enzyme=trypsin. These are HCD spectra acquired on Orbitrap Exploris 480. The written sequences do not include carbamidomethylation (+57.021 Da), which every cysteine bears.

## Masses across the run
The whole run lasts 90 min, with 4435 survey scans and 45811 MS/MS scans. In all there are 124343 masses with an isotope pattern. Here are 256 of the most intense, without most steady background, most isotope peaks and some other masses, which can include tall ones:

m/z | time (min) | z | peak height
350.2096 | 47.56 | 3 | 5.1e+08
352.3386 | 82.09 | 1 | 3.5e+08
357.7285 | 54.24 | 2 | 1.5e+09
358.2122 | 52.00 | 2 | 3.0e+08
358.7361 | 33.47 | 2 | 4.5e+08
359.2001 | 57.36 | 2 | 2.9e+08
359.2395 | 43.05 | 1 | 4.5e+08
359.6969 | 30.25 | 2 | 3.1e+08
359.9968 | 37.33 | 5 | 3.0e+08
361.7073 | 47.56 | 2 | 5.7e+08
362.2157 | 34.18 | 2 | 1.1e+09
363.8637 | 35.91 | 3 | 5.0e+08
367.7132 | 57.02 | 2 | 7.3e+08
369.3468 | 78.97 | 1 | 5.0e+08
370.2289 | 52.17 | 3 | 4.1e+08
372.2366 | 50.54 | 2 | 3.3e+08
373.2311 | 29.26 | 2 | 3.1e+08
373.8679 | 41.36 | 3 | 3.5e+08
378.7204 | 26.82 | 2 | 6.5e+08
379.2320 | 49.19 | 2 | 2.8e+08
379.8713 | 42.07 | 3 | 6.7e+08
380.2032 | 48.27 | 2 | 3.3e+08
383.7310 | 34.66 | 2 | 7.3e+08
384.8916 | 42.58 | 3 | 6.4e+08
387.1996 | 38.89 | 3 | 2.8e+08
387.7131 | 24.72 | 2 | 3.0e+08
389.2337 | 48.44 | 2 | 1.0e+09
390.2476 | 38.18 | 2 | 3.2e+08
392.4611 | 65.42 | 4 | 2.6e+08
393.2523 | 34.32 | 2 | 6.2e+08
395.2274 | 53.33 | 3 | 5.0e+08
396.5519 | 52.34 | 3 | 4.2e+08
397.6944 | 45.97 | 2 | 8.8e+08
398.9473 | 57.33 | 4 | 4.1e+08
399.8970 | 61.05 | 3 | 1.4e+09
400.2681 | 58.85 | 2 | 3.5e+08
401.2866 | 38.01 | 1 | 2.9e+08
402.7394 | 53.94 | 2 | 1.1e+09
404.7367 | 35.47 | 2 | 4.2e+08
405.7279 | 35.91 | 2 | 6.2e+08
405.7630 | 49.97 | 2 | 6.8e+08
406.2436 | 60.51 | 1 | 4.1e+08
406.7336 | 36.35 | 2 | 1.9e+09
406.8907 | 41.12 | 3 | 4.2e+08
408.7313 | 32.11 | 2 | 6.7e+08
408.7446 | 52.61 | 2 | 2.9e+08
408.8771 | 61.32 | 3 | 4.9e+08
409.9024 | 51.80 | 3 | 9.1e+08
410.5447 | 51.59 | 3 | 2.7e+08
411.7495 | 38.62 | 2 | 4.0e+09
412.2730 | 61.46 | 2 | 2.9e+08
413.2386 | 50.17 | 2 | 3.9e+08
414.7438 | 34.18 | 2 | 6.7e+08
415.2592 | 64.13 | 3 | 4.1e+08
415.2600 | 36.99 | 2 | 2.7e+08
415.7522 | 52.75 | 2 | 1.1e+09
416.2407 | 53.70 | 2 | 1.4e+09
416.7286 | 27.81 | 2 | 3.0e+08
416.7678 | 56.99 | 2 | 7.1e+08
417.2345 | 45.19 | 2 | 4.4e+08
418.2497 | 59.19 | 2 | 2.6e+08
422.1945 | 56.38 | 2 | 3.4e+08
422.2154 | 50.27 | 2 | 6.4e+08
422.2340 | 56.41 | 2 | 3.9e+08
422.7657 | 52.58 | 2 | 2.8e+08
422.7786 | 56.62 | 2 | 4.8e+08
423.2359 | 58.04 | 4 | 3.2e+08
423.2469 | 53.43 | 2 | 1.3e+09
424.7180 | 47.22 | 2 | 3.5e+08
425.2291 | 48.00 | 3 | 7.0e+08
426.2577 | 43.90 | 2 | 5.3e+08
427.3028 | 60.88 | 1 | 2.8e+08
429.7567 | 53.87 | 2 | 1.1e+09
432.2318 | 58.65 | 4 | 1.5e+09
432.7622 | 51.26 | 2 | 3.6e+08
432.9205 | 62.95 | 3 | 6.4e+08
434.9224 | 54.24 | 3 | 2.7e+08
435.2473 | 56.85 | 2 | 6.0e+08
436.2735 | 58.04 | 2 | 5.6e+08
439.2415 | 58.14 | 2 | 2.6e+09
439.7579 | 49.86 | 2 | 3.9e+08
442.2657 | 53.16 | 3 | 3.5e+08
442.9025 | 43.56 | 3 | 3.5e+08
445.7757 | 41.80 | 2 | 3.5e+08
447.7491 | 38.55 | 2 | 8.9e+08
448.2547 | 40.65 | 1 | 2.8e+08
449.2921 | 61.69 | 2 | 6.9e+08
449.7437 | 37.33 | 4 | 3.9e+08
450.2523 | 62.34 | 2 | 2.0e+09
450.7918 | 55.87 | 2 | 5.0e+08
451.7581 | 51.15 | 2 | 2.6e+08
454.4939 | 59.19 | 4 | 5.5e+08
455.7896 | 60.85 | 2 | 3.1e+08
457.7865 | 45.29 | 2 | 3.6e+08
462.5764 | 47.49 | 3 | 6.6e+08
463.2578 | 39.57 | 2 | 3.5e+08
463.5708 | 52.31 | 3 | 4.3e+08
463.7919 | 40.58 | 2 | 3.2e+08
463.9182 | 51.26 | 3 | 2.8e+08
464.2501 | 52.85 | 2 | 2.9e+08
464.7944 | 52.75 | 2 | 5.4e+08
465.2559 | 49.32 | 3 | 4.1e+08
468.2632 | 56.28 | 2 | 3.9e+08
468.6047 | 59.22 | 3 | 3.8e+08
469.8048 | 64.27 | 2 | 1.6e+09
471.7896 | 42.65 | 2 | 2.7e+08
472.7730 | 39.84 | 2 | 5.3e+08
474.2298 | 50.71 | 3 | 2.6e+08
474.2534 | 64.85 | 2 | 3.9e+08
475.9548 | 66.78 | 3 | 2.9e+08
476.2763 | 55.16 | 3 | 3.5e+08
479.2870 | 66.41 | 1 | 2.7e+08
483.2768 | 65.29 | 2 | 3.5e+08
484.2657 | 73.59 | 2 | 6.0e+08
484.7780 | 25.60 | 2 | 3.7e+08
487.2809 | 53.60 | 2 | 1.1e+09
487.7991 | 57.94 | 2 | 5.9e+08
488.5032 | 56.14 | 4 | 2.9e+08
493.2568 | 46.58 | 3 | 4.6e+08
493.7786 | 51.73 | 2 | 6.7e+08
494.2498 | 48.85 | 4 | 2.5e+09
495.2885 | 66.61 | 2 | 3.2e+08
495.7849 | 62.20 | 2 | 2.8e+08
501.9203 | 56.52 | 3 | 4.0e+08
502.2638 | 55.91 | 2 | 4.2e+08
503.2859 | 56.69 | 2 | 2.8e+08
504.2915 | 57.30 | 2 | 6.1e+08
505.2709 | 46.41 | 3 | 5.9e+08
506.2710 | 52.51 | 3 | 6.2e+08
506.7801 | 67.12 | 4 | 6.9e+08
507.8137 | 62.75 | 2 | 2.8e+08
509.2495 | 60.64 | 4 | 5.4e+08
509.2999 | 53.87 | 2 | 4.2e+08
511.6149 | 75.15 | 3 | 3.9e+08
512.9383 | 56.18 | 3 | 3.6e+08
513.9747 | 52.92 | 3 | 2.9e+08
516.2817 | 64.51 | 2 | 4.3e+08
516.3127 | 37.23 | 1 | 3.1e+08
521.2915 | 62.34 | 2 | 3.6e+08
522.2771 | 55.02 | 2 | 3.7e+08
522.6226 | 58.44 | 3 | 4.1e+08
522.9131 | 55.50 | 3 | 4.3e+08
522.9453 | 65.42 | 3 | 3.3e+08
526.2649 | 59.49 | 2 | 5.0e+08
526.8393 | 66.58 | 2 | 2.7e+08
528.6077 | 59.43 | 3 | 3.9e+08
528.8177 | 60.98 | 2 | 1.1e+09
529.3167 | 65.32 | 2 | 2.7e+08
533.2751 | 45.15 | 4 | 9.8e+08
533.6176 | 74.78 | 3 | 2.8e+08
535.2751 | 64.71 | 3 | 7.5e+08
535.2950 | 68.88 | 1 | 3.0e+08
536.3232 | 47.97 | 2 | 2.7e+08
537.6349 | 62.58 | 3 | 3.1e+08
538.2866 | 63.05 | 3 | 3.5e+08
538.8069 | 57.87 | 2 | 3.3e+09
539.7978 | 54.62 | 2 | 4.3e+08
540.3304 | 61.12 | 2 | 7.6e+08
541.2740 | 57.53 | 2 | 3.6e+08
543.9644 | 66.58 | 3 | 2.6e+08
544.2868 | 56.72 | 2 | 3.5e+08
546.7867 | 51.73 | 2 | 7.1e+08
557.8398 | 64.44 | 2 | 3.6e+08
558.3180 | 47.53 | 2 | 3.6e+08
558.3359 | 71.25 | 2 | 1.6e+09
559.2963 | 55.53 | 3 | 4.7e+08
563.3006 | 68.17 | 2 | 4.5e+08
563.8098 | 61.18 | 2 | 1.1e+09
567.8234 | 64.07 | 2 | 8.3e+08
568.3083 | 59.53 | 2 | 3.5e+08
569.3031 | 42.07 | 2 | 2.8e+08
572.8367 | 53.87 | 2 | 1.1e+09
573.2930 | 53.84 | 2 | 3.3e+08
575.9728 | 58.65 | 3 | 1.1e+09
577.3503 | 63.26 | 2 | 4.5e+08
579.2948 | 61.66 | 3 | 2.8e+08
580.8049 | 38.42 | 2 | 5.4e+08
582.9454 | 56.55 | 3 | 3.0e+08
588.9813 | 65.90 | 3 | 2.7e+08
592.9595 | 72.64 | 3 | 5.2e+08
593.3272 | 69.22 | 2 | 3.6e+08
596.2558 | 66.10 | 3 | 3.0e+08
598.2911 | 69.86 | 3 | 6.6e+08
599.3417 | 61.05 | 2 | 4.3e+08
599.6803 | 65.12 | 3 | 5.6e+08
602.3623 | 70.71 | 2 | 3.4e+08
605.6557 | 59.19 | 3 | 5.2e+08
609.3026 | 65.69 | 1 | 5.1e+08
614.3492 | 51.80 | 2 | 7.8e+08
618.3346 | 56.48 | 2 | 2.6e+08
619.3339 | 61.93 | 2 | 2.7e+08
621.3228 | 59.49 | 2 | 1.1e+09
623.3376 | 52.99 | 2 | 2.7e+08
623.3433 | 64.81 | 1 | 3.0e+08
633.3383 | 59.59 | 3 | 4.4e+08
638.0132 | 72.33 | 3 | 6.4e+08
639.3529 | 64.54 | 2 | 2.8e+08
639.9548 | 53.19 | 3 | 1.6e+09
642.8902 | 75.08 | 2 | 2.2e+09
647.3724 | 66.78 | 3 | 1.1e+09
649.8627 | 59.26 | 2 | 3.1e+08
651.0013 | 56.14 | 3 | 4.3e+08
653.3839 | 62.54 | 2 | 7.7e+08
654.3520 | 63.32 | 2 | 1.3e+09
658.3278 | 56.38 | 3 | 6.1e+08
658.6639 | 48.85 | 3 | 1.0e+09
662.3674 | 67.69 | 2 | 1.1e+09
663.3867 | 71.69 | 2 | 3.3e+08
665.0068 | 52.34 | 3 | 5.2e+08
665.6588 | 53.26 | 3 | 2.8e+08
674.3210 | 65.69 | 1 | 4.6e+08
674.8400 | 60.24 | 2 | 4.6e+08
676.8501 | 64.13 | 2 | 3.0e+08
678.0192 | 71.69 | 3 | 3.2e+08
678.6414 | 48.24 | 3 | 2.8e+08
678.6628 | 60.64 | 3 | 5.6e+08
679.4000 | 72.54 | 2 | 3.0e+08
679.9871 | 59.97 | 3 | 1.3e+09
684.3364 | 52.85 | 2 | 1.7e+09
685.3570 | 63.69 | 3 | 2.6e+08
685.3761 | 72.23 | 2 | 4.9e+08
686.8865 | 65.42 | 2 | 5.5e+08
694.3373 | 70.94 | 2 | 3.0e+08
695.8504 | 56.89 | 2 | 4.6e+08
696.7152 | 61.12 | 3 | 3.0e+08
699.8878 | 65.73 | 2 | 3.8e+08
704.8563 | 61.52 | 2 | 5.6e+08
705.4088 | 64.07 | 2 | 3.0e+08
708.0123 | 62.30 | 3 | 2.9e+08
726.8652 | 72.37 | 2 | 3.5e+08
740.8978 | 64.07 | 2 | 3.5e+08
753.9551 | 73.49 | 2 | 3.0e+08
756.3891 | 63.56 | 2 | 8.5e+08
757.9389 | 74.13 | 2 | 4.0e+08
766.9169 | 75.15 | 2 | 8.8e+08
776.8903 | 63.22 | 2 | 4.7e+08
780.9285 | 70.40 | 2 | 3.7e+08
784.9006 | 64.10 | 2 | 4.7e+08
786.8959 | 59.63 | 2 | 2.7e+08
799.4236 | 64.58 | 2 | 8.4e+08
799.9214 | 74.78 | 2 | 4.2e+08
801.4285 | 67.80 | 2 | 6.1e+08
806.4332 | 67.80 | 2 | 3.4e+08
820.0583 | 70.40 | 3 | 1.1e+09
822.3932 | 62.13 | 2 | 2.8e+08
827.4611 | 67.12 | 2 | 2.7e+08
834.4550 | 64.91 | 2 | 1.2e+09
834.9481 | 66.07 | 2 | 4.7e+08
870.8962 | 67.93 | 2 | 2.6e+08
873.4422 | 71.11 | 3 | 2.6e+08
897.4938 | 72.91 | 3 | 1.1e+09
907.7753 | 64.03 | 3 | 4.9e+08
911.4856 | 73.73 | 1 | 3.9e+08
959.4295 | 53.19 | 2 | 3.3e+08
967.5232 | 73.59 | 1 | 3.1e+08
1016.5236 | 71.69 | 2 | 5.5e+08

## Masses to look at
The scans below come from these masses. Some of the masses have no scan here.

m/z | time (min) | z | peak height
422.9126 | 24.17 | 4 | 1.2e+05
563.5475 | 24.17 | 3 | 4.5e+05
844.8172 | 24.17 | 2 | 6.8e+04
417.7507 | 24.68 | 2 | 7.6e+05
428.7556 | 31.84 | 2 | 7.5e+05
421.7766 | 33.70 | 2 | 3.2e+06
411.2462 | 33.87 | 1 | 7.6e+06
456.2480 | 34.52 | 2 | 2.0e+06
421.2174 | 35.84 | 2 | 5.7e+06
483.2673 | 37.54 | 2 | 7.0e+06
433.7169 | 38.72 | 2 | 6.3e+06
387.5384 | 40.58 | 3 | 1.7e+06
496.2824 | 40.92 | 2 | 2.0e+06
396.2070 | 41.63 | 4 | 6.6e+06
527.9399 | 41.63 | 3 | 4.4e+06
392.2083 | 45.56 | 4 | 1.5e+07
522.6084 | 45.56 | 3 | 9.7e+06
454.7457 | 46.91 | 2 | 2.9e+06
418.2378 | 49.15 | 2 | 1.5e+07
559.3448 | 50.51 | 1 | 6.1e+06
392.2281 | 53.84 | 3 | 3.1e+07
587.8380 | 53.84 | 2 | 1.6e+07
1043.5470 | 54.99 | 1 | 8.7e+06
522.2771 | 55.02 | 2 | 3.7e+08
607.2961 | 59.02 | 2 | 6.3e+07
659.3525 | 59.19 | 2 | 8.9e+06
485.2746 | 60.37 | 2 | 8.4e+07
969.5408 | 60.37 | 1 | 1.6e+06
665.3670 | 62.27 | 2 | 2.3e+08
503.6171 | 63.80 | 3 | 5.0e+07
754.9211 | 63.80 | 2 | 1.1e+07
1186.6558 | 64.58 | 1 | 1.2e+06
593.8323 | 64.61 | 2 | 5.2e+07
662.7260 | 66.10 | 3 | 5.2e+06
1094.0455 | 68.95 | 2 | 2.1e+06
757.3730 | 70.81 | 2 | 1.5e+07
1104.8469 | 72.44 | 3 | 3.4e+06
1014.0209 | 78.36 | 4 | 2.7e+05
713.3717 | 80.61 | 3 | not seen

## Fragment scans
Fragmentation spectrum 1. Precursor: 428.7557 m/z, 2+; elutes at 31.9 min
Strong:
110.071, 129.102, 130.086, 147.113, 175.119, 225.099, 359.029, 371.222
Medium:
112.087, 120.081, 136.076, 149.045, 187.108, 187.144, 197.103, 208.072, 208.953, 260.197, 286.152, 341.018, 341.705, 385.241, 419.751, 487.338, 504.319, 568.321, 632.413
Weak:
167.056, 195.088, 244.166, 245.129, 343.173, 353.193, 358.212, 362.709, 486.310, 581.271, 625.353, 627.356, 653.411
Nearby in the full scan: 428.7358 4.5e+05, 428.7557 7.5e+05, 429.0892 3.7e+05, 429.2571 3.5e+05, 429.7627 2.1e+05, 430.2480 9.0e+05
Leading candidate: SHKPFLK
Assignment confidence: high, 90%
Not ruled out: none in contention
Marked peaks:
* 129.102 = y1-H2O
* 225.099 = b2
* 147.113 = y1
* 110.071 = immonium H
* 130.086 = y1-NH3
* 504.319 = y4
* 632.413 = y5
* 120.081 = immonium F
* 197.103 = a2
* 260.197 = y2
* 419.751 = p-H2O^2+
* 385.241 = y6^2+
* 358.212 = internal PFL
* 486.310 = y4-H2O
* 353.193 = b3

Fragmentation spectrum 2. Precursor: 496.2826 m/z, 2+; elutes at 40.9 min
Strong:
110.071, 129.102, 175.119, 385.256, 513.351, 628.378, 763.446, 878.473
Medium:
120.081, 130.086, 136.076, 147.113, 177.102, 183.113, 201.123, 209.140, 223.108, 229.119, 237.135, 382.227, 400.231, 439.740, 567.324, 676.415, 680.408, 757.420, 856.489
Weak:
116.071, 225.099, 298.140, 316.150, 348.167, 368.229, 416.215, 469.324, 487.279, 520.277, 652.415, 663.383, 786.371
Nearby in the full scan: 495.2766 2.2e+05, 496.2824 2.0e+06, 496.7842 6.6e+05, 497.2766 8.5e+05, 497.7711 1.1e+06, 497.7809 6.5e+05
Leading candidate: LDSYKPLR
Assignment confidence: very high, 99%
Not ruled out: none in contention
Marked peaks:
* 385.256 = y3
* 763.446 = y6
* 175.119 = y1
* 513.351 = y4
* 878.473 = y7
* 439.740 = y7^2+
* 382.227 = y6^2+
* 136.076 = immonium Y
* 229.119 = b2
* 201.123 = a2
* 676.415 = y5
* 316.150 = b3
* 368.229 = y3-NH3
* 487.279 = p-H2O^2+
* 298.140 = b3-H2O

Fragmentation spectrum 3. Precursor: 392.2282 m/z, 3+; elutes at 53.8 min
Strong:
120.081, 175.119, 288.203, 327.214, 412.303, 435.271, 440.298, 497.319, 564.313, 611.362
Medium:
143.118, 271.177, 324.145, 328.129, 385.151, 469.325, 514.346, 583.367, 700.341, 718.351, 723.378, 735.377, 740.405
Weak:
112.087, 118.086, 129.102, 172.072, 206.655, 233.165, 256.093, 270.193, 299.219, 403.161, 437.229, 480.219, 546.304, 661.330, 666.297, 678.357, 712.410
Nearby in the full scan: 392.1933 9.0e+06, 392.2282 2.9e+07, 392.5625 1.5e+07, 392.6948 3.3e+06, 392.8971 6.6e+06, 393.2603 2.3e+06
Leading candidate: RIGIGNEFIR
Assignment confidence: very high, 99%
Not ruled out: none in contention
Marked peaks:
* 327.214 = b3
* 288.203 = y2
* 435.271 = y3
* 175.119 = y1
* 412.303 = a4
* 497.319 = b5
* 440.298 = b4
* 120.081 = immonium F
* 611.362 = b6
* 564.313 = y4
* 718.351 = y6-NH3
* 469.325 = a5
* 735.377 = y6
* 583.367 = a6
* 271.177 = y2-NH3
* 740.405 = b7
* 723.378 = b7-NH3
* 172.072 = internal GN
* 546.304 = y4-H2O
* 112.087 = immonium R-NH3
* 270.193 = b2
* 299.219 = a3
* 678.357 = y5
* 712.410 = a7
* 661.330 = y5-NH3

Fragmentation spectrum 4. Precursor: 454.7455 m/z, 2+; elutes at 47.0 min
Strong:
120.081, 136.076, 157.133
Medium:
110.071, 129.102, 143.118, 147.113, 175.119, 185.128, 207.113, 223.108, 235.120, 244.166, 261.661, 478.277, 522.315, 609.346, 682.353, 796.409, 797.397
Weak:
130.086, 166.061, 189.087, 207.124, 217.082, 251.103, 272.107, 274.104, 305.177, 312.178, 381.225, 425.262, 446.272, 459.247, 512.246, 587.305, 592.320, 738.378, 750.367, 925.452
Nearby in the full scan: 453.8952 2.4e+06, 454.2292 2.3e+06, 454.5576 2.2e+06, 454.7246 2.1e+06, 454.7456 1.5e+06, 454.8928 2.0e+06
Leading candidate: GIYEAVTR
Assignment confidence: low, 60%
Not ruled out: AVEFAFPK (very low, 5%)
Another sequence also explains some of the peaks.
Marked peaks (top candidate):
* 136.076 = immonium Y
* 175.119 = y1
* 143.118 = a2
* 738.378 = y6
* 446.272 = y4
Probable second peptide in the scan: LAYSEGFNPHPK (3+, m/z 453.89): y1 147.113, b2 185.128, y2 244.166, y3 381.225, y4 478.277, y5 592.320, y7 796.409, y8 925.452

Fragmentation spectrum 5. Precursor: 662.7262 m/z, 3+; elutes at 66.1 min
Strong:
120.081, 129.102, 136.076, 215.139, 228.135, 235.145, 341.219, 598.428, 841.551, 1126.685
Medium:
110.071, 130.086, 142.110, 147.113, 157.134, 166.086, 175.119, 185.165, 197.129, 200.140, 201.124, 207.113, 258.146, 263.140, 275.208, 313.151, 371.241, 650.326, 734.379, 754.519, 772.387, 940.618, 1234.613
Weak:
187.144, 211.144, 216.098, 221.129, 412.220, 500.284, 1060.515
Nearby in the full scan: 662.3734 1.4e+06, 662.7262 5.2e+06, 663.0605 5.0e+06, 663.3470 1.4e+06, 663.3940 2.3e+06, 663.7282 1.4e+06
Leading candidate: VYTGVLNIGEVSGVPIIKK
Assignment confidence: high, 90%
Not ruled out: none in contention
Marked peaks:
* 136.076 = immonium Y
* 235.145 = a2
* 598.428 = y5
* 129.102 = y1-H2O
* 1126.685 = y11
* 341.219 = internal LNI
* 841.551 = y8
* 147.113 = y1
* 263.140 = b2
* 258.146 = internal TGV
* 940.618 = y9
* 754.519 = y7
* 130.086 = y1-NH3
* 275.208 = y2

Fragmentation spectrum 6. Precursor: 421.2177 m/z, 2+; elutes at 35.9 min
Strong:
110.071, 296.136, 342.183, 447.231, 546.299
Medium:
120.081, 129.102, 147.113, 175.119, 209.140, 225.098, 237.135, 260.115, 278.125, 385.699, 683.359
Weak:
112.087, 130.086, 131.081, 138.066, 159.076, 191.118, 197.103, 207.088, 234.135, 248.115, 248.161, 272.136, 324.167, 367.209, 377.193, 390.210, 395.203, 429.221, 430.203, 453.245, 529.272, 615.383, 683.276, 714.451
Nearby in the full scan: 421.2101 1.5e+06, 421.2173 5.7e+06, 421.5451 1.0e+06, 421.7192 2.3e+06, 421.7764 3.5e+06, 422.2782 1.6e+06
Leading candidate: ASHVGTNR
Assignment confidence: very high, 99%
Not ruled out: none in contention
Marked peaks:
* 447.231 = y4
* 546.299 = y5
* 110.071 = immonium H
* 342.183 = y6^2+
* 296.136 = b3
* 209.140 = internal HV-CO
* 278.125 = b3-H2O
* 175.119 = y1
* 225.098 = internal SH
* 385.699 = y7^2+
* 237.135 = internal HV
* 683.359 = y6
* 430.203 = y4-NH3
* 131.081 = a2
* 529.272 = y5-NH3
* 272.136 = y2-NH3
* 429.221 = y4-H2O
* 390.210 = y3
* 395.203 = b4
* 367.209 = a4
* 324.167 = internal SHV
* 112.087 = immonium R-NH3
* 207.088 = internal SH-H2O
* 159.076 = b2
* 197.103 = internal SH-CO
* 377.193 = b4-H2O

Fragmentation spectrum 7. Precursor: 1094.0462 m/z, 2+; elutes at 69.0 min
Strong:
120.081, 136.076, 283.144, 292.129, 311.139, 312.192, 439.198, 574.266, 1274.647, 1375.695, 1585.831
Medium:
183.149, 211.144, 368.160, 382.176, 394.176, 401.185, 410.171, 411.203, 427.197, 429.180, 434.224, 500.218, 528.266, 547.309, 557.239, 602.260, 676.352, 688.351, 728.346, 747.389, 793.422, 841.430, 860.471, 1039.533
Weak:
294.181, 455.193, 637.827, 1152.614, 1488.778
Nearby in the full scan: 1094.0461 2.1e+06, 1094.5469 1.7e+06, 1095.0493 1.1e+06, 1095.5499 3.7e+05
Leading candidate: FYAGYPITPSTEIAELSAEK
Assignment confidence: very high, 99%
Not ruled out: none in contention
Marked peaks:
* 1274.647 = y12
* 1585.831 = y15
* 574.266 = a5
* 283.144 = a2
* 439.198 = b4
* 136.076 = immonium Y
* 292.129 = internal YAG
* 120.081 = immonium F
* 311.139 = b2
* 1375.695 = y13
* 312.192 = internal PIT
* 211.144 = internal PI
* 183.149 = internal PI-CO
* 411.203 = a4
* 747.389 = y7
* 382.176 = b3
* 860.471 = y8
* 793.422 = y15^2+
* 602.260 = b5
* 547.309 = y5
* 676.352 = y6
* 688.351 = y13^2+
* 434.224 = y4
* 528.266 = internal PSTEI
* 455.193 = internal YAGY
* 294.181 = internal PIT-H2O
* 637.827 = y12^2+
* 1488.778 = y14

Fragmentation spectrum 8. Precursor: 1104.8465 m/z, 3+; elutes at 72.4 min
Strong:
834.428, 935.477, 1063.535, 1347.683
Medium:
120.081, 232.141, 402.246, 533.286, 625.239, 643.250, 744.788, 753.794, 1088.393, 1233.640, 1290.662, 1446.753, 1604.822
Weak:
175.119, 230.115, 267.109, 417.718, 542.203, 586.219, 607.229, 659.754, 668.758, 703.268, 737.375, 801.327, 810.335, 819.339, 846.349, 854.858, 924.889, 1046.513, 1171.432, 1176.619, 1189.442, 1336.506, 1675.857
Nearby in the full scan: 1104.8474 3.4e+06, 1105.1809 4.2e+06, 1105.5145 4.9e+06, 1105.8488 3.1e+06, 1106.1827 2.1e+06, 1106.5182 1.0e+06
Leading candidate: EHSGMTPCGMTFSTLAGTVGGGLQTPGFMGIGR
Assignment confidence: very high, 99%
Not ruled out: none in contention
Marked peaks:
* 834.428 = y8
* 1347.683 = y14
* 935.477 = y9
* 1063.535 = y10
* 1290.662 = y13
* 232.141 = y2
* 643.250 = b6
* 402.246 = y4
* 1233.640 = y12
* 120.081 = immonium F
* 1446.753 = y15
* 753.794 = b14-H2O^2+
* 625.239 = b6-H2O
* 533.286 = y5
* 1604.822 = y17
* 1088.393 = b10
* 810.335 = b15-H2O^2+
* 1176.619 = y11
* 267.109 = b2
* 1046.513 = y10-NH3
* 542.203 = b5
* 737.375 = y7
* 1675.857 = y18
* 586.219 = b11-H2O^2+
* 1189.442 = b11
* 924.889 = b18-H2O^2+
* 659.754 = b12-H2O^2+
* 175.119 = y1
* 1336.506 = b12
* 854.858 = b16^2+
* 417.718 = y8^2+
* 1171.432 = b11-H2O
* 230.115 = internal QT
* 668.758 = b12^2+
* 819.339 = b15^2+
* 703.268 = b13-H2O^2+

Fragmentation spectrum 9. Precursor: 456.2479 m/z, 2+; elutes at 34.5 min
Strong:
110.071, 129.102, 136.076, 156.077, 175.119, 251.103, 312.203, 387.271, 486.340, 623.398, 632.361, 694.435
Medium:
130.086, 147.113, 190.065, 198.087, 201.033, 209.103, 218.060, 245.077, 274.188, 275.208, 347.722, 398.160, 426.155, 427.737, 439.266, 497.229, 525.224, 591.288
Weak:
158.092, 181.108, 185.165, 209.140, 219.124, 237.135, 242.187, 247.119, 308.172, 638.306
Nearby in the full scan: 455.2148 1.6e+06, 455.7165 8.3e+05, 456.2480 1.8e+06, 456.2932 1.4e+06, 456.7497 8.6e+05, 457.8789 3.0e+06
Leading candidate: GCAHVIVR
Assignment confidence: very high, 99%
Not ruled out: none in contention
Marked peaks:
* 110.071 = immonium H
* 486.340 = y4
* 694.435 = y6
* 623.398 = y5
* 175.119 = y1
* 387.271 = y3
* 312.203 = y5^2+
* 218.060 = b2
* 347.722 = y6^2+
* 209.103 = internal AH
* 426.155 = b4
* 427.737 = y7^2+
* 398.160 = a4
* 525.224 = b5
* 274.188 = y2
* 190.065 = a2
* 497.229 = a5
* 308.172 = internal AHV
* 181.108 = internal AH-CO
* 237.135 = internal HV
* 209.140 = internal HV-CO
* 158.092 = y1-NH3
* 638.306 = b6

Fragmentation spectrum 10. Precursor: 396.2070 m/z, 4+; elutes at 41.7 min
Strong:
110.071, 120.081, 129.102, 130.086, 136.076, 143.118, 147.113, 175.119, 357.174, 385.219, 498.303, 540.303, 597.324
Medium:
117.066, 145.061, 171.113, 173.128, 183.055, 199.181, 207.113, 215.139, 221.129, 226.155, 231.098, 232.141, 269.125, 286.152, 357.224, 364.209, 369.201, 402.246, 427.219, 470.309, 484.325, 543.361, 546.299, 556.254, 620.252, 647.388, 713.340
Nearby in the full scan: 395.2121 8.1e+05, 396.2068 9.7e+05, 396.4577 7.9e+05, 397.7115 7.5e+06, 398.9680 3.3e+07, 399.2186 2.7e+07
Leading candidate: ERVIIEEPM[+15.9949]ANHK
Assignment confidence: high, 90%
Not ruled out: none in contention
Marked peaks:
* 129.102 = y1-H2O
* 498.303 = b4
* 147.113 = y1
* 110.071 = immonium H
* 385.219 = b3
* 130.086 = y1-NH3
* 357.174 = y6^2+
* 713.340 = y6
* 286.152 = b2
* 470.309 = a4
* 357.224 = a3
* 269.125 = b2-NH3

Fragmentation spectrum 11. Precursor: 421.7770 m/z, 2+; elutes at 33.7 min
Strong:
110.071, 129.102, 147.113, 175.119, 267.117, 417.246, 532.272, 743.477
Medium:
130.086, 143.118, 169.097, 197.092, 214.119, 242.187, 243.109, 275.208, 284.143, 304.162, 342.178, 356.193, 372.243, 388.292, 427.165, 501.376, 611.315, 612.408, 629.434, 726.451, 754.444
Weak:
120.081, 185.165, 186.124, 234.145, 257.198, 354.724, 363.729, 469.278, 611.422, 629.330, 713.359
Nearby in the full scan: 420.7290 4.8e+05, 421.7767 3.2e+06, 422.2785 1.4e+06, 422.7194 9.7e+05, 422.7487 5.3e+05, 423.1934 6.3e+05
Leading candidate: VNQILKK
Assignment confidence: very high, 99%
Not ruled out: none in contention
Marked peaks:
* 129.102 = y1-H2O
* 743.477 = y6
* 147.113 = y1
* 629.434 = y5
* 130.086 = y1-NH3
* 275.208 = y2
* 501.376 = y4
* 388.292 = y3
* 356.193 = internal NQI
* 372.243 = y6^2+
* 214.119 = b2
* 342.178 = b3
* 612.408 = y5-NH3
* 726.451 = y6-NH3
* 197.092 = b2-NH3
* 186.124 = a2
* 469.278 = internal NQIL
* 363.729 = y6-NH3^2+
* 257.198 = y2-H2O

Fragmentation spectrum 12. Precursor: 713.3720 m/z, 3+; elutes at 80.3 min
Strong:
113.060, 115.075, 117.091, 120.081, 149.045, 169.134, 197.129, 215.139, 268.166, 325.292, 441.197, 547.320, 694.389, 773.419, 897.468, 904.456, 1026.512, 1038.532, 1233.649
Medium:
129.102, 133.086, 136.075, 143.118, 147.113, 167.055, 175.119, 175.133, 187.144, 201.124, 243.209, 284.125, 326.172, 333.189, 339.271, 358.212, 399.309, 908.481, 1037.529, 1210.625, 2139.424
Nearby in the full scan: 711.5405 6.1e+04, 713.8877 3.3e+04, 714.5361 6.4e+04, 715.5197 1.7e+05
Leading candidate: no reliable match

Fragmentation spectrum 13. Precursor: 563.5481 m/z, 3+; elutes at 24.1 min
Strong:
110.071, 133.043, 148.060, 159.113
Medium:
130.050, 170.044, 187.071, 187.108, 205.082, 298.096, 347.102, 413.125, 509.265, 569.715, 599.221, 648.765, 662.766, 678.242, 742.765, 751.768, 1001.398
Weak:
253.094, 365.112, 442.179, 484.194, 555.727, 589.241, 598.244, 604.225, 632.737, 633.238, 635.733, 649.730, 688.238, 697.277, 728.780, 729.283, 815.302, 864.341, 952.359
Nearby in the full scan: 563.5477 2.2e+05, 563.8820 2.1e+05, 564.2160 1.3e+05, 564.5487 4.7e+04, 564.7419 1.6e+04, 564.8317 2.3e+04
Leading candidate: SVCHDHQHHGECGE
Assignment confidence: very high, 99%
Not ruled out: none in contention
Marked peaks:
* 159.113 = a2
* 110.071 = immonium H
* 148.060 = y1
* 133.043 = immonium C(cam)
* 662.766 = b11^2+
* 130.050 = y1-H2O
* 205.082 = y2
* 187.108 = b2
* 742.765 = y12-H2O^2+
* 298.096 = internal CH
* 347.102 = y3-H2O
* 187.071 = y2-H2O
* 413.125 = internal CHD
* 751.768 = y12^2+
* 599.221 = b5
* 1001.398 = b8
* 688.238 = y6
* 598.244 = b10^2+
* 365.112 = y3
* 864.341 = b7
* 253.094 = internal HD
* 589.241 = b10-H2O^2+
* 484.194 = b4

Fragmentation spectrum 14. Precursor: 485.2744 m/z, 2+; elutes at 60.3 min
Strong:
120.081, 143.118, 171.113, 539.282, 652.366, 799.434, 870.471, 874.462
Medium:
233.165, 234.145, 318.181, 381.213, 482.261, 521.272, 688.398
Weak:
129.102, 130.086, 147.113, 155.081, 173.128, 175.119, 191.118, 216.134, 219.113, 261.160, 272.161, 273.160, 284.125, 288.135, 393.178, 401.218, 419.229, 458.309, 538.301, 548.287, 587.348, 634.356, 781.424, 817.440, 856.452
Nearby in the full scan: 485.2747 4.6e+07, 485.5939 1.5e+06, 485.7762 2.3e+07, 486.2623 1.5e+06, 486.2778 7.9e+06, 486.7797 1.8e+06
Leading candidate: VAFLGTFSK
Assignment confidence: very high, 99%
Not ruled out: none in contention
Marked peaks:
* 120.081 = immonium F
* 539.282 = y5
* 143.118 = a2
* 171.113 = b2
* 799.434 = y7
* 652.366 = y6
* 870.471 = y8
* 381.213 = y3
* 234.145 = y2
* 233.165 = internal FL-CO
* 318.181 = b3
* 521.272 = y5-H2O
* 482.261 = y4
* 129.102 = y1-H2O
* 261.160 = internal FL
* 147.113 = y1
* 191.118 = internal AF-CO
* 219.113 = internal AF
* 781.424 = y7-H2O
* 216.134 = y2-H2O
* 634.356 = y6-H2O
* 130.086 = y1-NH3
* 272.161 = internal LGT
* 393.178 = internal GTFS
* 419.229 = internal FLGT

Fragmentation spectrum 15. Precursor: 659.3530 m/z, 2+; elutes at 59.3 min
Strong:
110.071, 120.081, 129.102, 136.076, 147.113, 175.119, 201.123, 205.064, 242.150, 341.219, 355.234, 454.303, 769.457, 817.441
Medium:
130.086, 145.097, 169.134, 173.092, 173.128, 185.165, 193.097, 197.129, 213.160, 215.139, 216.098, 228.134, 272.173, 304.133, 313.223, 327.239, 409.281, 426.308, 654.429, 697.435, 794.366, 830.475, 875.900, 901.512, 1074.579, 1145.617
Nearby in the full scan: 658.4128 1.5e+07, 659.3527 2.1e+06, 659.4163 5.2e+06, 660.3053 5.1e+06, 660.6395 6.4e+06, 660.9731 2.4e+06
Leading candidate: TAAGSISLEEALR
Assignment confidence: very low, 35%
Not ruled out: TAAGSLSLEEALR (very low, 35%)
Leucine and isoleucine cannot be told apart here.
Marked peaks (top candidate):
* 817.441 = y7
* 175.119 = y1
* 173.092 = b2
* 145.097 = a2
* 1074.579 = y10
* 1145.617 = y11

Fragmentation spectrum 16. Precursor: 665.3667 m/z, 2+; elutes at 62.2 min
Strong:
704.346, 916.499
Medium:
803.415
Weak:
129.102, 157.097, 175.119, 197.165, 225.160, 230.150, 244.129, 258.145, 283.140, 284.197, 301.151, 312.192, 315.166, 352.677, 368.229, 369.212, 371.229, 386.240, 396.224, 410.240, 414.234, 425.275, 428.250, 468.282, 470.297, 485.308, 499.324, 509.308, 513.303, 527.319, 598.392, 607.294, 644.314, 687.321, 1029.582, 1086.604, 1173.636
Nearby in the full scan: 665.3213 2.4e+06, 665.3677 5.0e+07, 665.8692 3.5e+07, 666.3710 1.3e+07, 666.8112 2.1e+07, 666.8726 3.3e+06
Leading candidate: GVSGILVPGGFGNR
Assignment confidence: very high, 99%
Not ruled out: none in contention
Marked peaks:
* 704.346 = y7
* 916.499 = y9
* 803.415 = y8
* 386.240 = a5
* 414.234 = b5
* 129.102 = a2
* 258.145 = internal SGI
* 283.140 = b4-H2O
* 527.319 = b6
* 687.321 = y7-NH3
* 499.324 = a6
* 157.097 = b2
* 301.151 = b4
* 371.229 = internal SGIL
* 1173.636 = y12
* 509.308 = b6-H2O
* 352.677 = y7^2+
* 284.197 = internal GIL
* 607.294 = y6
* 1029.582 = y10
* 244.129 = b3
* 1086.604 = y11
* 396.224 = b5-H2O
* 175.119 = y1

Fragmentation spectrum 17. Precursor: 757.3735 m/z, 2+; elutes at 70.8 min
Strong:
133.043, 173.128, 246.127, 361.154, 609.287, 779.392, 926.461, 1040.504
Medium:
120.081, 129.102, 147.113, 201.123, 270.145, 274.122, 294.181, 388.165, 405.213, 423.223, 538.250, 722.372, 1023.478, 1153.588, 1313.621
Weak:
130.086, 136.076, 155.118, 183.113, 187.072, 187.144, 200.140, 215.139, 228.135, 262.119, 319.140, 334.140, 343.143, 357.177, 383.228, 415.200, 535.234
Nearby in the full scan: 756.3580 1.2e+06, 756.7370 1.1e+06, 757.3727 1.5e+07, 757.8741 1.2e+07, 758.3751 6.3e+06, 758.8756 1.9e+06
Leading candidate: SICLNFGLADEFK
Assignment confidence: very high, 99%
Not ruled out: none in contention
Marked peaks:
* 173.128 = a2
* 133.043 = immonium C(cam)
* 779.392 = y7
* 1040.504 = y9
* 246.127 = internal IC-CO
* 361.154 = b3
* 926.461 = y8
* 609.287 = y5
* 1153.588 = y10
* 201.123 = b2
* 120.081 = immonium F
* 274.122 = internal IC
* 388.165 = internal CLN
* 538.250 = y4
* 1313.621 = y11
* 294.181 = y2
* 405.213 = y3-H2O
* 1023.478 = y9-NH3
* 147.113 = y1
* 129.102 = y1-H2O
* 423.223 = y3
* 722.372 = y6
* 183.113 = b2-H2O
* 357.177 = internal GLAD
* 130.086 = y1-NH3
* 228.135 = internal LN
* 187.072 = internal AD
* 262.119 = internal NF
* 200.140 = internal LN-CO
* 319.140 = internal NFG
* 343.143 = b3-H2O
* 535.234 = internal CLNF

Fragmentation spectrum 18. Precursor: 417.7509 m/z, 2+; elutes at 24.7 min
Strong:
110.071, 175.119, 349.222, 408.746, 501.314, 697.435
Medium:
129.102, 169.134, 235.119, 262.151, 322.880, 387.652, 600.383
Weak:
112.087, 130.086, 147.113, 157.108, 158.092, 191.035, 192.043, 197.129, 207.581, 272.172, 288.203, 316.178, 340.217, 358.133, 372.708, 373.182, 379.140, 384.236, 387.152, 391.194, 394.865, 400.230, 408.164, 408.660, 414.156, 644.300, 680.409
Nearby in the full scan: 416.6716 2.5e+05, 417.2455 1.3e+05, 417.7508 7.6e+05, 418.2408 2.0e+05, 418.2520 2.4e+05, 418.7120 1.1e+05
Leading candidate: HPVTKPR
Assignment confidence: very high, 99%
Not ruled out: none in contention
Marked peaks:
* 110.071 = immonium H
* 697.435 = y6
* 408.746 = p-H2O^2+
* 501.314 = y4
* 175.119 = y1
* 349.222 = y6^2+
* 600.383 = y5
* 235.119 = b2
* 169.134 = internal PV-CO
* 316.178 = b3-H2O
* 112.087 = immonium R-NH3
* 272.172 = y2
* 158.092 = y1-NH3
* 197.129 = internal PV
* 680.409 = y6-NH3
* 157.108 = y1-H2O
* 340.217 = y6-H2O^2+

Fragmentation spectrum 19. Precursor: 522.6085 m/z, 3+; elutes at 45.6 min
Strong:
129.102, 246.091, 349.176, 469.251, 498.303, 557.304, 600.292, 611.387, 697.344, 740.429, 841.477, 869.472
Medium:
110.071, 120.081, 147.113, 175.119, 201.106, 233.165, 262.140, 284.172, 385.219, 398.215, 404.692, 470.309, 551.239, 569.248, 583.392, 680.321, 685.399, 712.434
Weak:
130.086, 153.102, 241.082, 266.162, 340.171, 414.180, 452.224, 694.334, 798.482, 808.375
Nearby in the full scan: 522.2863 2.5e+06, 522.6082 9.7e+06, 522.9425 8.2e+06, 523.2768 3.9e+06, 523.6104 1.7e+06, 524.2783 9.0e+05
Compared with scan 10, the neutral mass is about 16.00 Da lighter. Shared peaks include scan 10's b3, b4 and y1. Moved by the same mass, divided by the ion's charge: scan 10's y6 to 697.344, y6^2+ to 349.176.
Leading candidate: ERVIIEEPMANHK
Assignment confidence: very high, 99%
Not ruled out: none in contention
Marked peaks:
* 740.429 = b6
* 697.344 = y6
* 498.303 = b4
* 611.387 = b5
* 869.472 = b7
* 129.102 = y1-H2O
* 349.176 = y6^2+
* 600.292 = y5
* 841.477 = a7
* 469.251 = y4
* 583.392 = a5
* 712.434 = a6
* 284.172 = y2
* 110.071 = immonium H
* 147.113 = y1
* 470.309 = a4
* 551.239 = internal PMANH
* 385.219 = b3
* 680.321 = y6-NH3
* 398.215 = y3
* 404.692 = y7-H2O^2+
* 266.162 = y2-H2O
* 130.086 = y1-NH3
* 414.180 = internal PMAN
* 452.224 = y4-NH3
* 808.375 = y7-H2O

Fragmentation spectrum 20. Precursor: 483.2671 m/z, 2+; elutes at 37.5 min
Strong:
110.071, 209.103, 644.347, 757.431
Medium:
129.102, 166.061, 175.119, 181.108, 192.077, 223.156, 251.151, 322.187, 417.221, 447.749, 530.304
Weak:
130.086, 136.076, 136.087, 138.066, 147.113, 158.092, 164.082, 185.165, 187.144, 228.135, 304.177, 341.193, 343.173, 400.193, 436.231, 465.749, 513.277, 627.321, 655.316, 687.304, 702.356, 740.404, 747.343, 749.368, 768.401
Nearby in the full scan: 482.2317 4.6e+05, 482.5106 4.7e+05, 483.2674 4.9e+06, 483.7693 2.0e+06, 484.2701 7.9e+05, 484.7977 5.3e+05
Leading candidate: AHINLGNAR
Assignment confidence: very high, 99%
Not ruled out: none in contention
Marked peaks:
* 209.103 = b2
* 757.431 = y7
* 644.347 = y6
* 110.071 = immonium H
* 181.108 = a2
* 447.749 = y8^2+
* 322.187 = b3
* 417.221 = y4
* 530.304 = y5
* 223.156 = internal HI-CO
* 175.119 = y1
* 251.151 = internal HI
* 627.321 = y6-NH3
* 740.404 = y7-NH3
* 228.135 = internal IN
* 436.231 = b4
* 158.092 = y1-NH3
* 343.173 = y3-NH3
* 304.177 = b3-H2O
* 400.193 = y4-NH3
* 513.277 = y5-NH3

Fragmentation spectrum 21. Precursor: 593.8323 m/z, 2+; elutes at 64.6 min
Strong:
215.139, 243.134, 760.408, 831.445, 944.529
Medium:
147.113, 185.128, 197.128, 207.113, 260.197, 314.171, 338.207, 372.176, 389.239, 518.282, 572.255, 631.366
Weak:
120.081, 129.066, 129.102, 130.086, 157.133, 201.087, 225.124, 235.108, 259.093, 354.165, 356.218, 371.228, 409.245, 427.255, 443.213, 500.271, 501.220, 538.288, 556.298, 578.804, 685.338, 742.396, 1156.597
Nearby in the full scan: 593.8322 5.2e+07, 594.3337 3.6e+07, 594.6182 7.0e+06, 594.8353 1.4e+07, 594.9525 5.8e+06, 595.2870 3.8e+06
Leading candidate: EILAEIEELK
Assignment confidence: very high, 99%
Not ruled out: none in contention
Marked peaks:
* 215.139 = a2
* 831.445 = y7
* 944.529 = y8
* 243.134 = b2
* 760.408 = y6
* 631.366 = y5
* 338.207 = b3-H2O
* 518.282 = y4
* 260.197 = y2
* 372.176 = internal EIE
* 314.171 = internal LAE
* 147.113 = y1
* 185.128 = internal LA
* 389.239 = y3
* 225.124 = b2-H2O
* 129.102 = y1-H2O
* 157.133 = internal LA-CO
* 201.087 = internal AE
* 742.396 = y6-H2O
* 371.228 = y3-H2O
* 443.213 = internal AEIE
* 501.220 = internal EIEE
* 259.093 = internal EE
* 500.271 = y4-H2O
* 409.245 = b4-H2O
* 556.298 = b5
* 130.086 = y1-NH3
* 354.165 = internal EIE-H2O
* 356.218 = b3
* 427.255 = b4
* 538.288 = b5-H2O

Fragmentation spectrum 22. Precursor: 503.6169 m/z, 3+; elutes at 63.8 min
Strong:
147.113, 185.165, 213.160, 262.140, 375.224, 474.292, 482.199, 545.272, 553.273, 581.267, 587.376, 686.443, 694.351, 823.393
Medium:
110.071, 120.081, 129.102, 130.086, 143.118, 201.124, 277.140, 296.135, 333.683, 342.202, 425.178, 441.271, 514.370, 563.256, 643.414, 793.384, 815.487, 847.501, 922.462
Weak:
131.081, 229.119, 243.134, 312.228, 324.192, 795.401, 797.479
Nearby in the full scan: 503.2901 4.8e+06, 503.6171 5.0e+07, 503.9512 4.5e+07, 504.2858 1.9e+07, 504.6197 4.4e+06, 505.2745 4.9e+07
Leading candidate: ASHEGVLEVLVLDK
Assignment confidence: very high, 99%
Not ruled out: none in contention
Marked peaks:
* 581.267 = b6
* 375.224 = y3
* 474.292 = y4
* 262.140 = y2
* 587.376 = y5
* 185.165 = internal VL-CO
* 823.393 = b8
* 213.160 = internal VL
* 694.351 = b7
* 482.199 = b5
* 553.273 = a6
* 147.113 = y1
* 686.443 = y6
* 815.487 = y7
* 129.102 = y1-H2O
* 922.462 = b9
* 563.256 = b6-H2O
* 425.178 = b4
* 342.202 = internal VLE
* 441.271 = internal VLEV
* 296.135 = b3
* 130.086 = y1-NH3
* 110.071 = immonium H
* 201.124 = internal EV-CO
* 795.401 = a8
* 243.134 = internal LE
* 797.479 = y7-H2O
* 229.119 = internal EV
* 131.081 = a2
* 312.228 = internal VLV
* 324.192 = internal VLE-H2O

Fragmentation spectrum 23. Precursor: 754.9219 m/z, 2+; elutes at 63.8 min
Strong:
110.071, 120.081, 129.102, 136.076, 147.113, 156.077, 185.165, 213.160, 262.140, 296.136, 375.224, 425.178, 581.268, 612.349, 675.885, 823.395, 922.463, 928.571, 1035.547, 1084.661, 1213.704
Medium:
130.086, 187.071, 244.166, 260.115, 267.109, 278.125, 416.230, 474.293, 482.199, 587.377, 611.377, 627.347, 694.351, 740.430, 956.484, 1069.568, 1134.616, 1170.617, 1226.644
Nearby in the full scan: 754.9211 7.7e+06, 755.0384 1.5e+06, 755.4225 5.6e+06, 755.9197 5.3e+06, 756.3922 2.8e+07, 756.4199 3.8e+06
The same neutral mass as scan 22, in a different charge state and at about the same time. Shared peaks include that scan's b7, b8, b9, y1, y2, y3, y4 and y5.
Leading candidate: ASHEGVLEVLVLDK
Assignment confidence: very high, 99%
Not ruled out: none in contention
Marked peaks:
* 110.071 = immonium H
* 147.113 = y1
* 185.165 = internal VL-CO
* 922.463 = b9
* 1084.661 = y10
* 262.140 = y2
* 375.224 = y3
* 129.102 = y1-H2O
* 296.136 = b3
* 675.885 = y12^2+
* 823.395 = b8
* 1213.704 = y11
* 1035.547 = b10
* 425.178 = b4
* 581.268 = b6
* 213.160 = internal VL
* 928.571 = y8
* 278.125 = b3-H2O
* 130.086 = y1-NH3
* 474.293 = y4
* 482.199 = b5
* 187.071 = internal EG
* 267.109 = internal HE
* 587.377 = y5
* 1134.616 = b11
* 694.351 = b7

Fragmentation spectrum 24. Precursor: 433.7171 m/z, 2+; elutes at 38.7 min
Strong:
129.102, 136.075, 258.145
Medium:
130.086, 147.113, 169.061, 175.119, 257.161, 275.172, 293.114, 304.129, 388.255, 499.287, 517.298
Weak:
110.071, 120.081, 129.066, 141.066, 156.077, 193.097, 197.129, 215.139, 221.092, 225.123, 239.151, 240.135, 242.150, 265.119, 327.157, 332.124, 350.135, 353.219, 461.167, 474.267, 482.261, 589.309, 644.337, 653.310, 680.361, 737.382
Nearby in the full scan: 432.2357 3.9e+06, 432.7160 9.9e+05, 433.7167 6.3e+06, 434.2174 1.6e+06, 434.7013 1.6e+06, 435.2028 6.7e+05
Leading candidate: EGYEIQK
Assignment confidence: very high, 99%
Not ruled out: none in contention
Marked peaks:
* 136.075 = immonium Y
* 258.145 = y2-NH3
* 129.102 = y1-H2O
* 147.113 = y1
* 517.298 = y4
* 388.255 = y3
* 130.086 = y1-NH3
* 293.114 = internal YE
* 499.287 = y4-H2O
* 257.161 = y2-H2O
* 275.172 = y2
* 169.061 = b2-H2O
* 193.097 = internal GY-CO
* 332.124 = b3-H2O
* 242.150 = internal IQ
* 461.167 = b4-H2O
* 737.382 = y6
* 680.361 = y5
* 350.135 = b3
* 265.119 = internal YE-CO
* 221.092 = internal GY

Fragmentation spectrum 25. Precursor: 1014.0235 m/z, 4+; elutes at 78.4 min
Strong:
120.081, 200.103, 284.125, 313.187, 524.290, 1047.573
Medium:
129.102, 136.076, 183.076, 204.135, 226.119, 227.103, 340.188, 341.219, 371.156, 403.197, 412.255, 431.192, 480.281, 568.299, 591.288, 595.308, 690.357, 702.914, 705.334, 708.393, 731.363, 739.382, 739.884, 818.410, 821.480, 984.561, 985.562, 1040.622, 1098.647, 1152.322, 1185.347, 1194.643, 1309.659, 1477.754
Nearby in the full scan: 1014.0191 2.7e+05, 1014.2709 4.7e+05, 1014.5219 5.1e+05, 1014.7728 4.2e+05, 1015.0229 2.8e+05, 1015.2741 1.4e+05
Leading candidate: AQLVENYDGQDILLNPEHNLVLSPADFPELLDYIGK
Assignment confidence: high, 90%
Not ruled out: none in contention
Marked peaks:
* 1047.573 = y9
* 200.103 = b2
* 284.125 = internal PAD
* 313.187 = b3
* 120.081 = immonium F
* 524.290 = y9^2+
* 204.135 = y2
* 1477.754 = y13
* 371.156 = internal SPAD
* 739.884 = y13^2+ M+1
* 1194.643 = y10
* 739.382 = y13^2+
* 136.076 = immonium Y
* 480.281 = y4
* 731.363 = internal PELLDY
* 227.103 = internal PE
* 431.192 = internal PADF
* 595.308 = y5
* 412.255 = b4
* 708.393 = y6
* 690.357 = internal PEHNLV
* 591.288 = internal PEHNL
* 818.410 = b7
* 1309.659 = y11
* 821.480 = y7
* 568.299 = internal PELLD
* 340.188 = internal PEL
* 129.102 = y1-H2O
* 183.076 = b2-NH3
* 341.219 = internal QLV

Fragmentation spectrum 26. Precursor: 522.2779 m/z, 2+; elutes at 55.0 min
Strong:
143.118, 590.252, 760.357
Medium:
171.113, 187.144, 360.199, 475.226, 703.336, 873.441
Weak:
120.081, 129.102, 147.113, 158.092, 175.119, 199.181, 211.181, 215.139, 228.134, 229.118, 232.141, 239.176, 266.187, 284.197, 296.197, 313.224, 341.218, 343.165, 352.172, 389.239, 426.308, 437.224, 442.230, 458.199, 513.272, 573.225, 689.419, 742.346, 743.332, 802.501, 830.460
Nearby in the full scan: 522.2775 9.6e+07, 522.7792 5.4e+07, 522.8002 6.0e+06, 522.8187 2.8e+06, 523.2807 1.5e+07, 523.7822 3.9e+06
Leading candidate: GLLGIDDQGR
Assignment confidence: very high, 99%
Not ruled out: none in contention
Marked peaks:
* 760.357 = y7
* 590.252 = y5
* 143.118 = a2
* 360.199 = y3
* 171.113 = b2
* 873.441 = y8
* 475.226 = y4
* 703.336 = y6
* 341.218 = b4
* 175.119 = y1
* 284.197 = b3
* 313.224 = a4
* 743.332 = y7-NH3
* 232.141 = y2
* 343.165 = y6-H2O^2+
* 573.225 = y5-NH3
* 352.172 = y6^2+
* 437.224 = y8^2+
* 229.118 = internal ID
* 158.092 = y1-NH3
* 458.199 = y4-NH3
* 513.272 = p-H2O^2+
* 266.187 = b3-H2O
* 742.346 = y7-H2O

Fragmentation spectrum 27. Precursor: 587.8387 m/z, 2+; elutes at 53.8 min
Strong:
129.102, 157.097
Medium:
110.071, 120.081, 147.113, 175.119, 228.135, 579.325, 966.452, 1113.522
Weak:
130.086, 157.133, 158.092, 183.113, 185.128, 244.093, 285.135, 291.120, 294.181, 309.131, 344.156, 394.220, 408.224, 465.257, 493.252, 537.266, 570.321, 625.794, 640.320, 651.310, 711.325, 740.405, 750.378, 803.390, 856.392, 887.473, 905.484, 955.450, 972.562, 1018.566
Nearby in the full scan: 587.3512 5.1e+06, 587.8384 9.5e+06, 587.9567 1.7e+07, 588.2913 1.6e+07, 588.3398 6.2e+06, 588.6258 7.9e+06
Leading candidate: RIGIGNEFIR
Assignment confidence: very high, 99%
Not ruled out: none in contention
Marked peaks:
* 175.119 = y1
* 579.325 = p-NH3^2+
* 120.081 = immonium F
* 740.405 = b7
* 887.473 = b8
* 905.484 = y8
* 1018.566 = y9
* 158.092 = y1-NH3
Probable second peptide in the scan: GVALGNHFSEVNENFK (3+, m/z 587.96): y1 147.113, b2 157.097, b3 228.135, y2 294.181, y3 408.224, y4 537.266, y5 651.310, y6 750.378, y8 966.452, y9 1113.522

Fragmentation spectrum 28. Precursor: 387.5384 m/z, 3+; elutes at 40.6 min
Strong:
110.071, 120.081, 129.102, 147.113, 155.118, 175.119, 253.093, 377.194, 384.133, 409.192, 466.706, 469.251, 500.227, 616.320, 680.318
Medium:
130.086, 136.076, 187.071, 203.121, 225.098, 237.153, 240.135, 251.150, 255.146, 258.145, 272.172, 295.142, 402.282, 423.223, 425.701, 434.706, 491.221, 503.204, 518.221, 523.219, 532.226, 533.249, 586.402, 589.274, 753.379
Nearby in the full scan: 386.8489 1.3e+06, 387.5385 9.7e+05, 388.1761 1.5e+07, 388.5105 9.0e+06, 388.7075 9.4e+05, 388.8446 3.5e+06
Leading candidate: HIIHAPGMER
Assignment confidence: low, 45%
Not ruled out: none in contention
Marked peaks:
* 110.071 = immonium H
* 175.119 = y1
* 251.150 = b2
* 589.274 = y5
* 295.142 = y5^2+

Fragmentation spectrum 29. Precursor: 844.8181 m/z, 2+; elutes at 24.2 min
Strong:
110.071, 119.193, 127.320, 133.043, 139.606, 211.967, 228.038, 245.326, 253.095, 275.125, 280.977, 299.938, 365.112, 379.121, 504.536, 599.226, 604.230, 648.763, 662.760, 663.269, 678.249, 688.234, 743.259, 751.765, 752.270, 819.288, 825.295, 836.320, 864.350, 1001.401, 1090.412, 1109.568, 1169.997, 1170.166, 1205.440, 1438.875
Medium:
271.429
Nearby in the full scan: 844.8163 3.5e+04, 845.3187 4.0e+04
The same neutral mass as scan 13, at another charge and at about the same time. Shared peaks include scan 13's b5, b7, b8, b11^2+, y3, y6 and y12^2+.
Leading candidate: SVCHDHQHHGECGE
Assignment confidence: high, 90%
Not ruled out: none in contention
Marked peaks:
* 688.234 = y6
* 110.071 = immonium H
* 1001.401 = b8
* 133.043 = immonium C(cam)
* 1090.412 = y9
* 752.270 = y12^2+ M+1
* 751.765 = y12^2+
* 599.226 = b5
* 1205.440 = y10
* 365.112 = y3
* 662.760 = b11^2+
* 864.350 = b7
* 825.295 = y7
* 743.259 = y12-NH3^2+
* 275.125 = internal HH
* 253.095 = internal HD

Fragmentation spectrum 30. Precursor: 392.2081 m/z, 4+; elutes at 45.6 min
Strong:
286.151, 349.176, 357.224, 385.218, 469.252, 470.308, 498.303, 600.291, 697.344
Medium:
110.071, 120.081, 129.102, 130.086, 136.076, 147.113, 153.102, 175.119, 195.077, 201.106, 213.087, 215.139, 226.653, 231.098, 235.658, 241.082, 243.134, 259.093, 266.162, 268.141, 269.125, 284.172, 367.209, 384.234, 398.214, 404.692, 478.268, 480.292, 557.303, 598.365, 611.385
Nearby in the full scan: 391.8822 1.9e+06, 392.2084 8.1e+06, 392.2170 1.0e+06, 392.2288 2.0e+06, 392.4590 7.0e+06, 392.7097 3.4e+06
Same neutral mass as scan 19, in a different charge state and at about the same time. Shared peaks include scan 19's b5, y1, y2, y3, y4, y5, y6 and y6^2+.
Leading candidate: ERVIIEEPMANHK
Assignment confidence: very high, 99%
Not ruled out: none in contention
Marked peaks:
* 498.303 = b4
* 349.176 = y6^2+
* 385.218 = b3
* 697.344 = y6
* 286.151 = b2
* 470.308 = a4
* 469.252 = y4
* 600.291 = y5
* 357.224 = a3
* 129.102 = y1-H2O
* 147.113 = y1
* 231.098 = internal EE-CO
* 215.139 = internal IE-CO
* 110.071 = immonium H
* 269.125 = b2-NH3
* 480.292 = b4-H2O
* 243.134 = internal IE
* 404.692 = y7-H2O^2+
* 367.209 = b3-H2O
* 611.385 = b5
* 284.172 = y2
* 130.086 = y1-NH3
* 268.141 = b2-H2O
* 241.082 = internal EE-H2O
* 259.093 = internal EE
* 266.162 = y2-H2O
* 398.214 = y3

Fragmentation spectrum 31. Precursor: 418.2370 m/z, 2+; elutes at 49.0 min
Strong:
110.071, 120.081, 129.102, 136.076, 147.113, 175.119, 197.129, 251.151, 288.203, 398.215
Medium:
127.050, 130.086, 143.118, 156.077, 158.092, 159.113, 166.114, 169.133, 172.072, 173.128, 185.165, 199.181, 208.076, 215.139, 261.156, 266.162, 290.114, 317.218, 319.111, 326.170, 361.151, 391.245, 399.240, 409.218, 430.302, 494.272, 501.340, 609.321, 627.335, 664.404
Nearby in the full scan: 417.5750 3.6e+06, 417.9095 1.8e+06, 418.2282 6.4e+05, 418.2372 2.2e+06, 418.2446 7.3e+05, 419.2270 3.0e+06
Leading candidate: GNYALGIK
Assignment confidence: high, 95%
Not ruled out: none in contention
Marked peaks:
* 129.102 = y1-H2O
* 136.076 = immonium Y
* 147.113 = y1
* 430.302 = y4
* 130.086 = y1-NH3
* 501.340 = y5
* 317.218 = y3
* 664.404 = y6
* 172.072 = b2

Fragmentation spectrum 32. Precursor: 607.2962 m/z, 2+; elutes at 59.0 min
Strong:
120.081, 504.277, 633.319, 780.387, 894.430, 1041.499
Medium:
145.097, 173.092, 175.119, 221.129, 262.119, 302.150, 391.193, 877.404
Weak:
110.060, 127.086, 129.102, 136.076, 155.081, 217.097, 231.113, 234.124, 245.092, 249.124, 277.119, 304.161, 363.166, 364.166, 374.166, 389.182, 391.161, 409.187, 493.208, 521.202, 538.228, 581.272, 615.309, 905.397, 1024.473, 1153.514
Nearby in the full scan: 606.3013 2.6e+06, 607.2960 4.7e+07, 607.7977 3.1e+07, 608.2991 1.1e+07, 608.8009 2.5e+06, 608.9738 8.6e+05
Leading candidate: ATFNFEISER
Assignment confidence: very high, 99%
Not ruled out: none in contention
Marked peaks:
* 120.081 = immonium F
* 894.430 = y7
* 780.387 = y6
* 633.319 = y5
* 504.277 = y4
* 1041.499 = y8
* 391.193 = y3
* 262.119 = internal FN
* 145.097 = a2
* 175.119 = y1
* 173.092 = b2
* 877.404 = y7-NH3
* 221.129 = internal TF-CO
* 302.150 = b3-H2O
* 1024.473 = y8-NH3
* 234.124 = internal FN-CO
* 615.309 = y5-H2O
* 374.166 = y3-NH3
* 155.081 = b2-H2O
* 249.124 = internal TF
* 391.161 = internal NFE
* 304.161 = y2
* 409.187 = internal FNF
* 231.113 = internal TF-H2O
* 277.119 = internal FE
* 363.166 = internal TFN
* 538.228 = internal FNFE
* 581.272 = b5

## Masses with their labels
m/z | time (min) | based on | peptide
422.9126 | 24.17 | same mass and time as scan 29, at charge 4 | SVCHDHQHHGECGE
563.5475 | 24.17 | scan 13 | SVCHDHQHHGECGE
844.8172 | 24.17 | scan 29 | SVCHDHQHHGECGE
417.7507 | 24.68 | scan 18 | HPVTKPR
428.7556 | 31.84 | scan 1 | SHKPFLK
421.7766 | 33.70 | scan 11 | VNQILKK
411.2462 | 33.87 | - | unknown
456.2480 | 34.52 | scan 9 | GCAHVIVR
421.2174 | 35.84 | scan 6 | ASHVGTNR
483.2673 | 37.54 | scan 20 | AHINLGNAR
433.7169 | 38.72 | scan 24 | EGYEIQK
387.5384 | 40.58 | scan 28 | HIIHAPGMER (only a guess)
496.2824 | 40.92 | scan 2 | LDSYKPLR
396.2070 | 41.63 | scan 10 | ERVIIEEPM[+15.9949]ANHK
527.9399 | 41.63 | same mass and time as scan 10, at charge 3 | ERVIIEEPM[+15.9949]ANHK
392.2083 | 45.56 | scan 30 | ERVIIEEPMANHK
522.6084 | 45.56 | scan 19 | ERVIIEEPMANHK
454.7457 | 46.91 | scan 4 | GIYEAVTR (uncertain)
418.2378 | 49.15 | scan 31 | GNYALGIK
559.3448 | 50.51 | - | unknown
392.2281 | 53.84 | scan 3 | RIGIGNEFIR
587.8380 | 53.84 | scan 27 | RIGIGNEFIR
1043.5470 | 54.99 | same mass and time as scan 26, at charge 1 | GLLGIDDQGR
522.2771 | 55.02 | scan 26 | GLLGIDDQGR
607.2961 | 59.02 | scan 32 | ATFNFEISER
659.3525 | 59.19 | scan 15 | TAAGSISLEEALR (only a guess)
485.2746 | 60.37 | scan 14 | VAFLGTFSK
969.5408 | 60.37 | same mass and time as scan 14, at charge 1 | VAFLGTFSK
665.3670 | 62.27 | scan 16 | GVSGILVPGGFGNR
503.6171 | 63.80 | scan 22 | ASHEGVLEVLVLDK
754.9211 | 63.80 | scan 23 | ASHEGVLEVLVLDK
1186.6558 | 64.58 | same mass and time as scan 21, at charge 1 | EILAEIEELK
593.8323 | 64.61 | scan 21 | EILAEIEELK
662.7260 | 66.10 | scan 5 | VYTGVLNIGEVSGVPIIKK
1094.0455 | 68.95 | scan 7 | FYAGYPITPSTEIAELSAEK
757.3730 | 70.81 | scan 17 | SICLNFGLADEFK
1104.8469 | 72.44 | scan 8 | EHSGMTPCGMTFSTLAGTVGGGLQTPGFMGIGR
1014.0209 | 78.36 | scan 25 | AQLVENYDGQDILLNPEHNLVLSPADFPELLDYIGK
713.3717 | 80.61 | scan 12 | unknown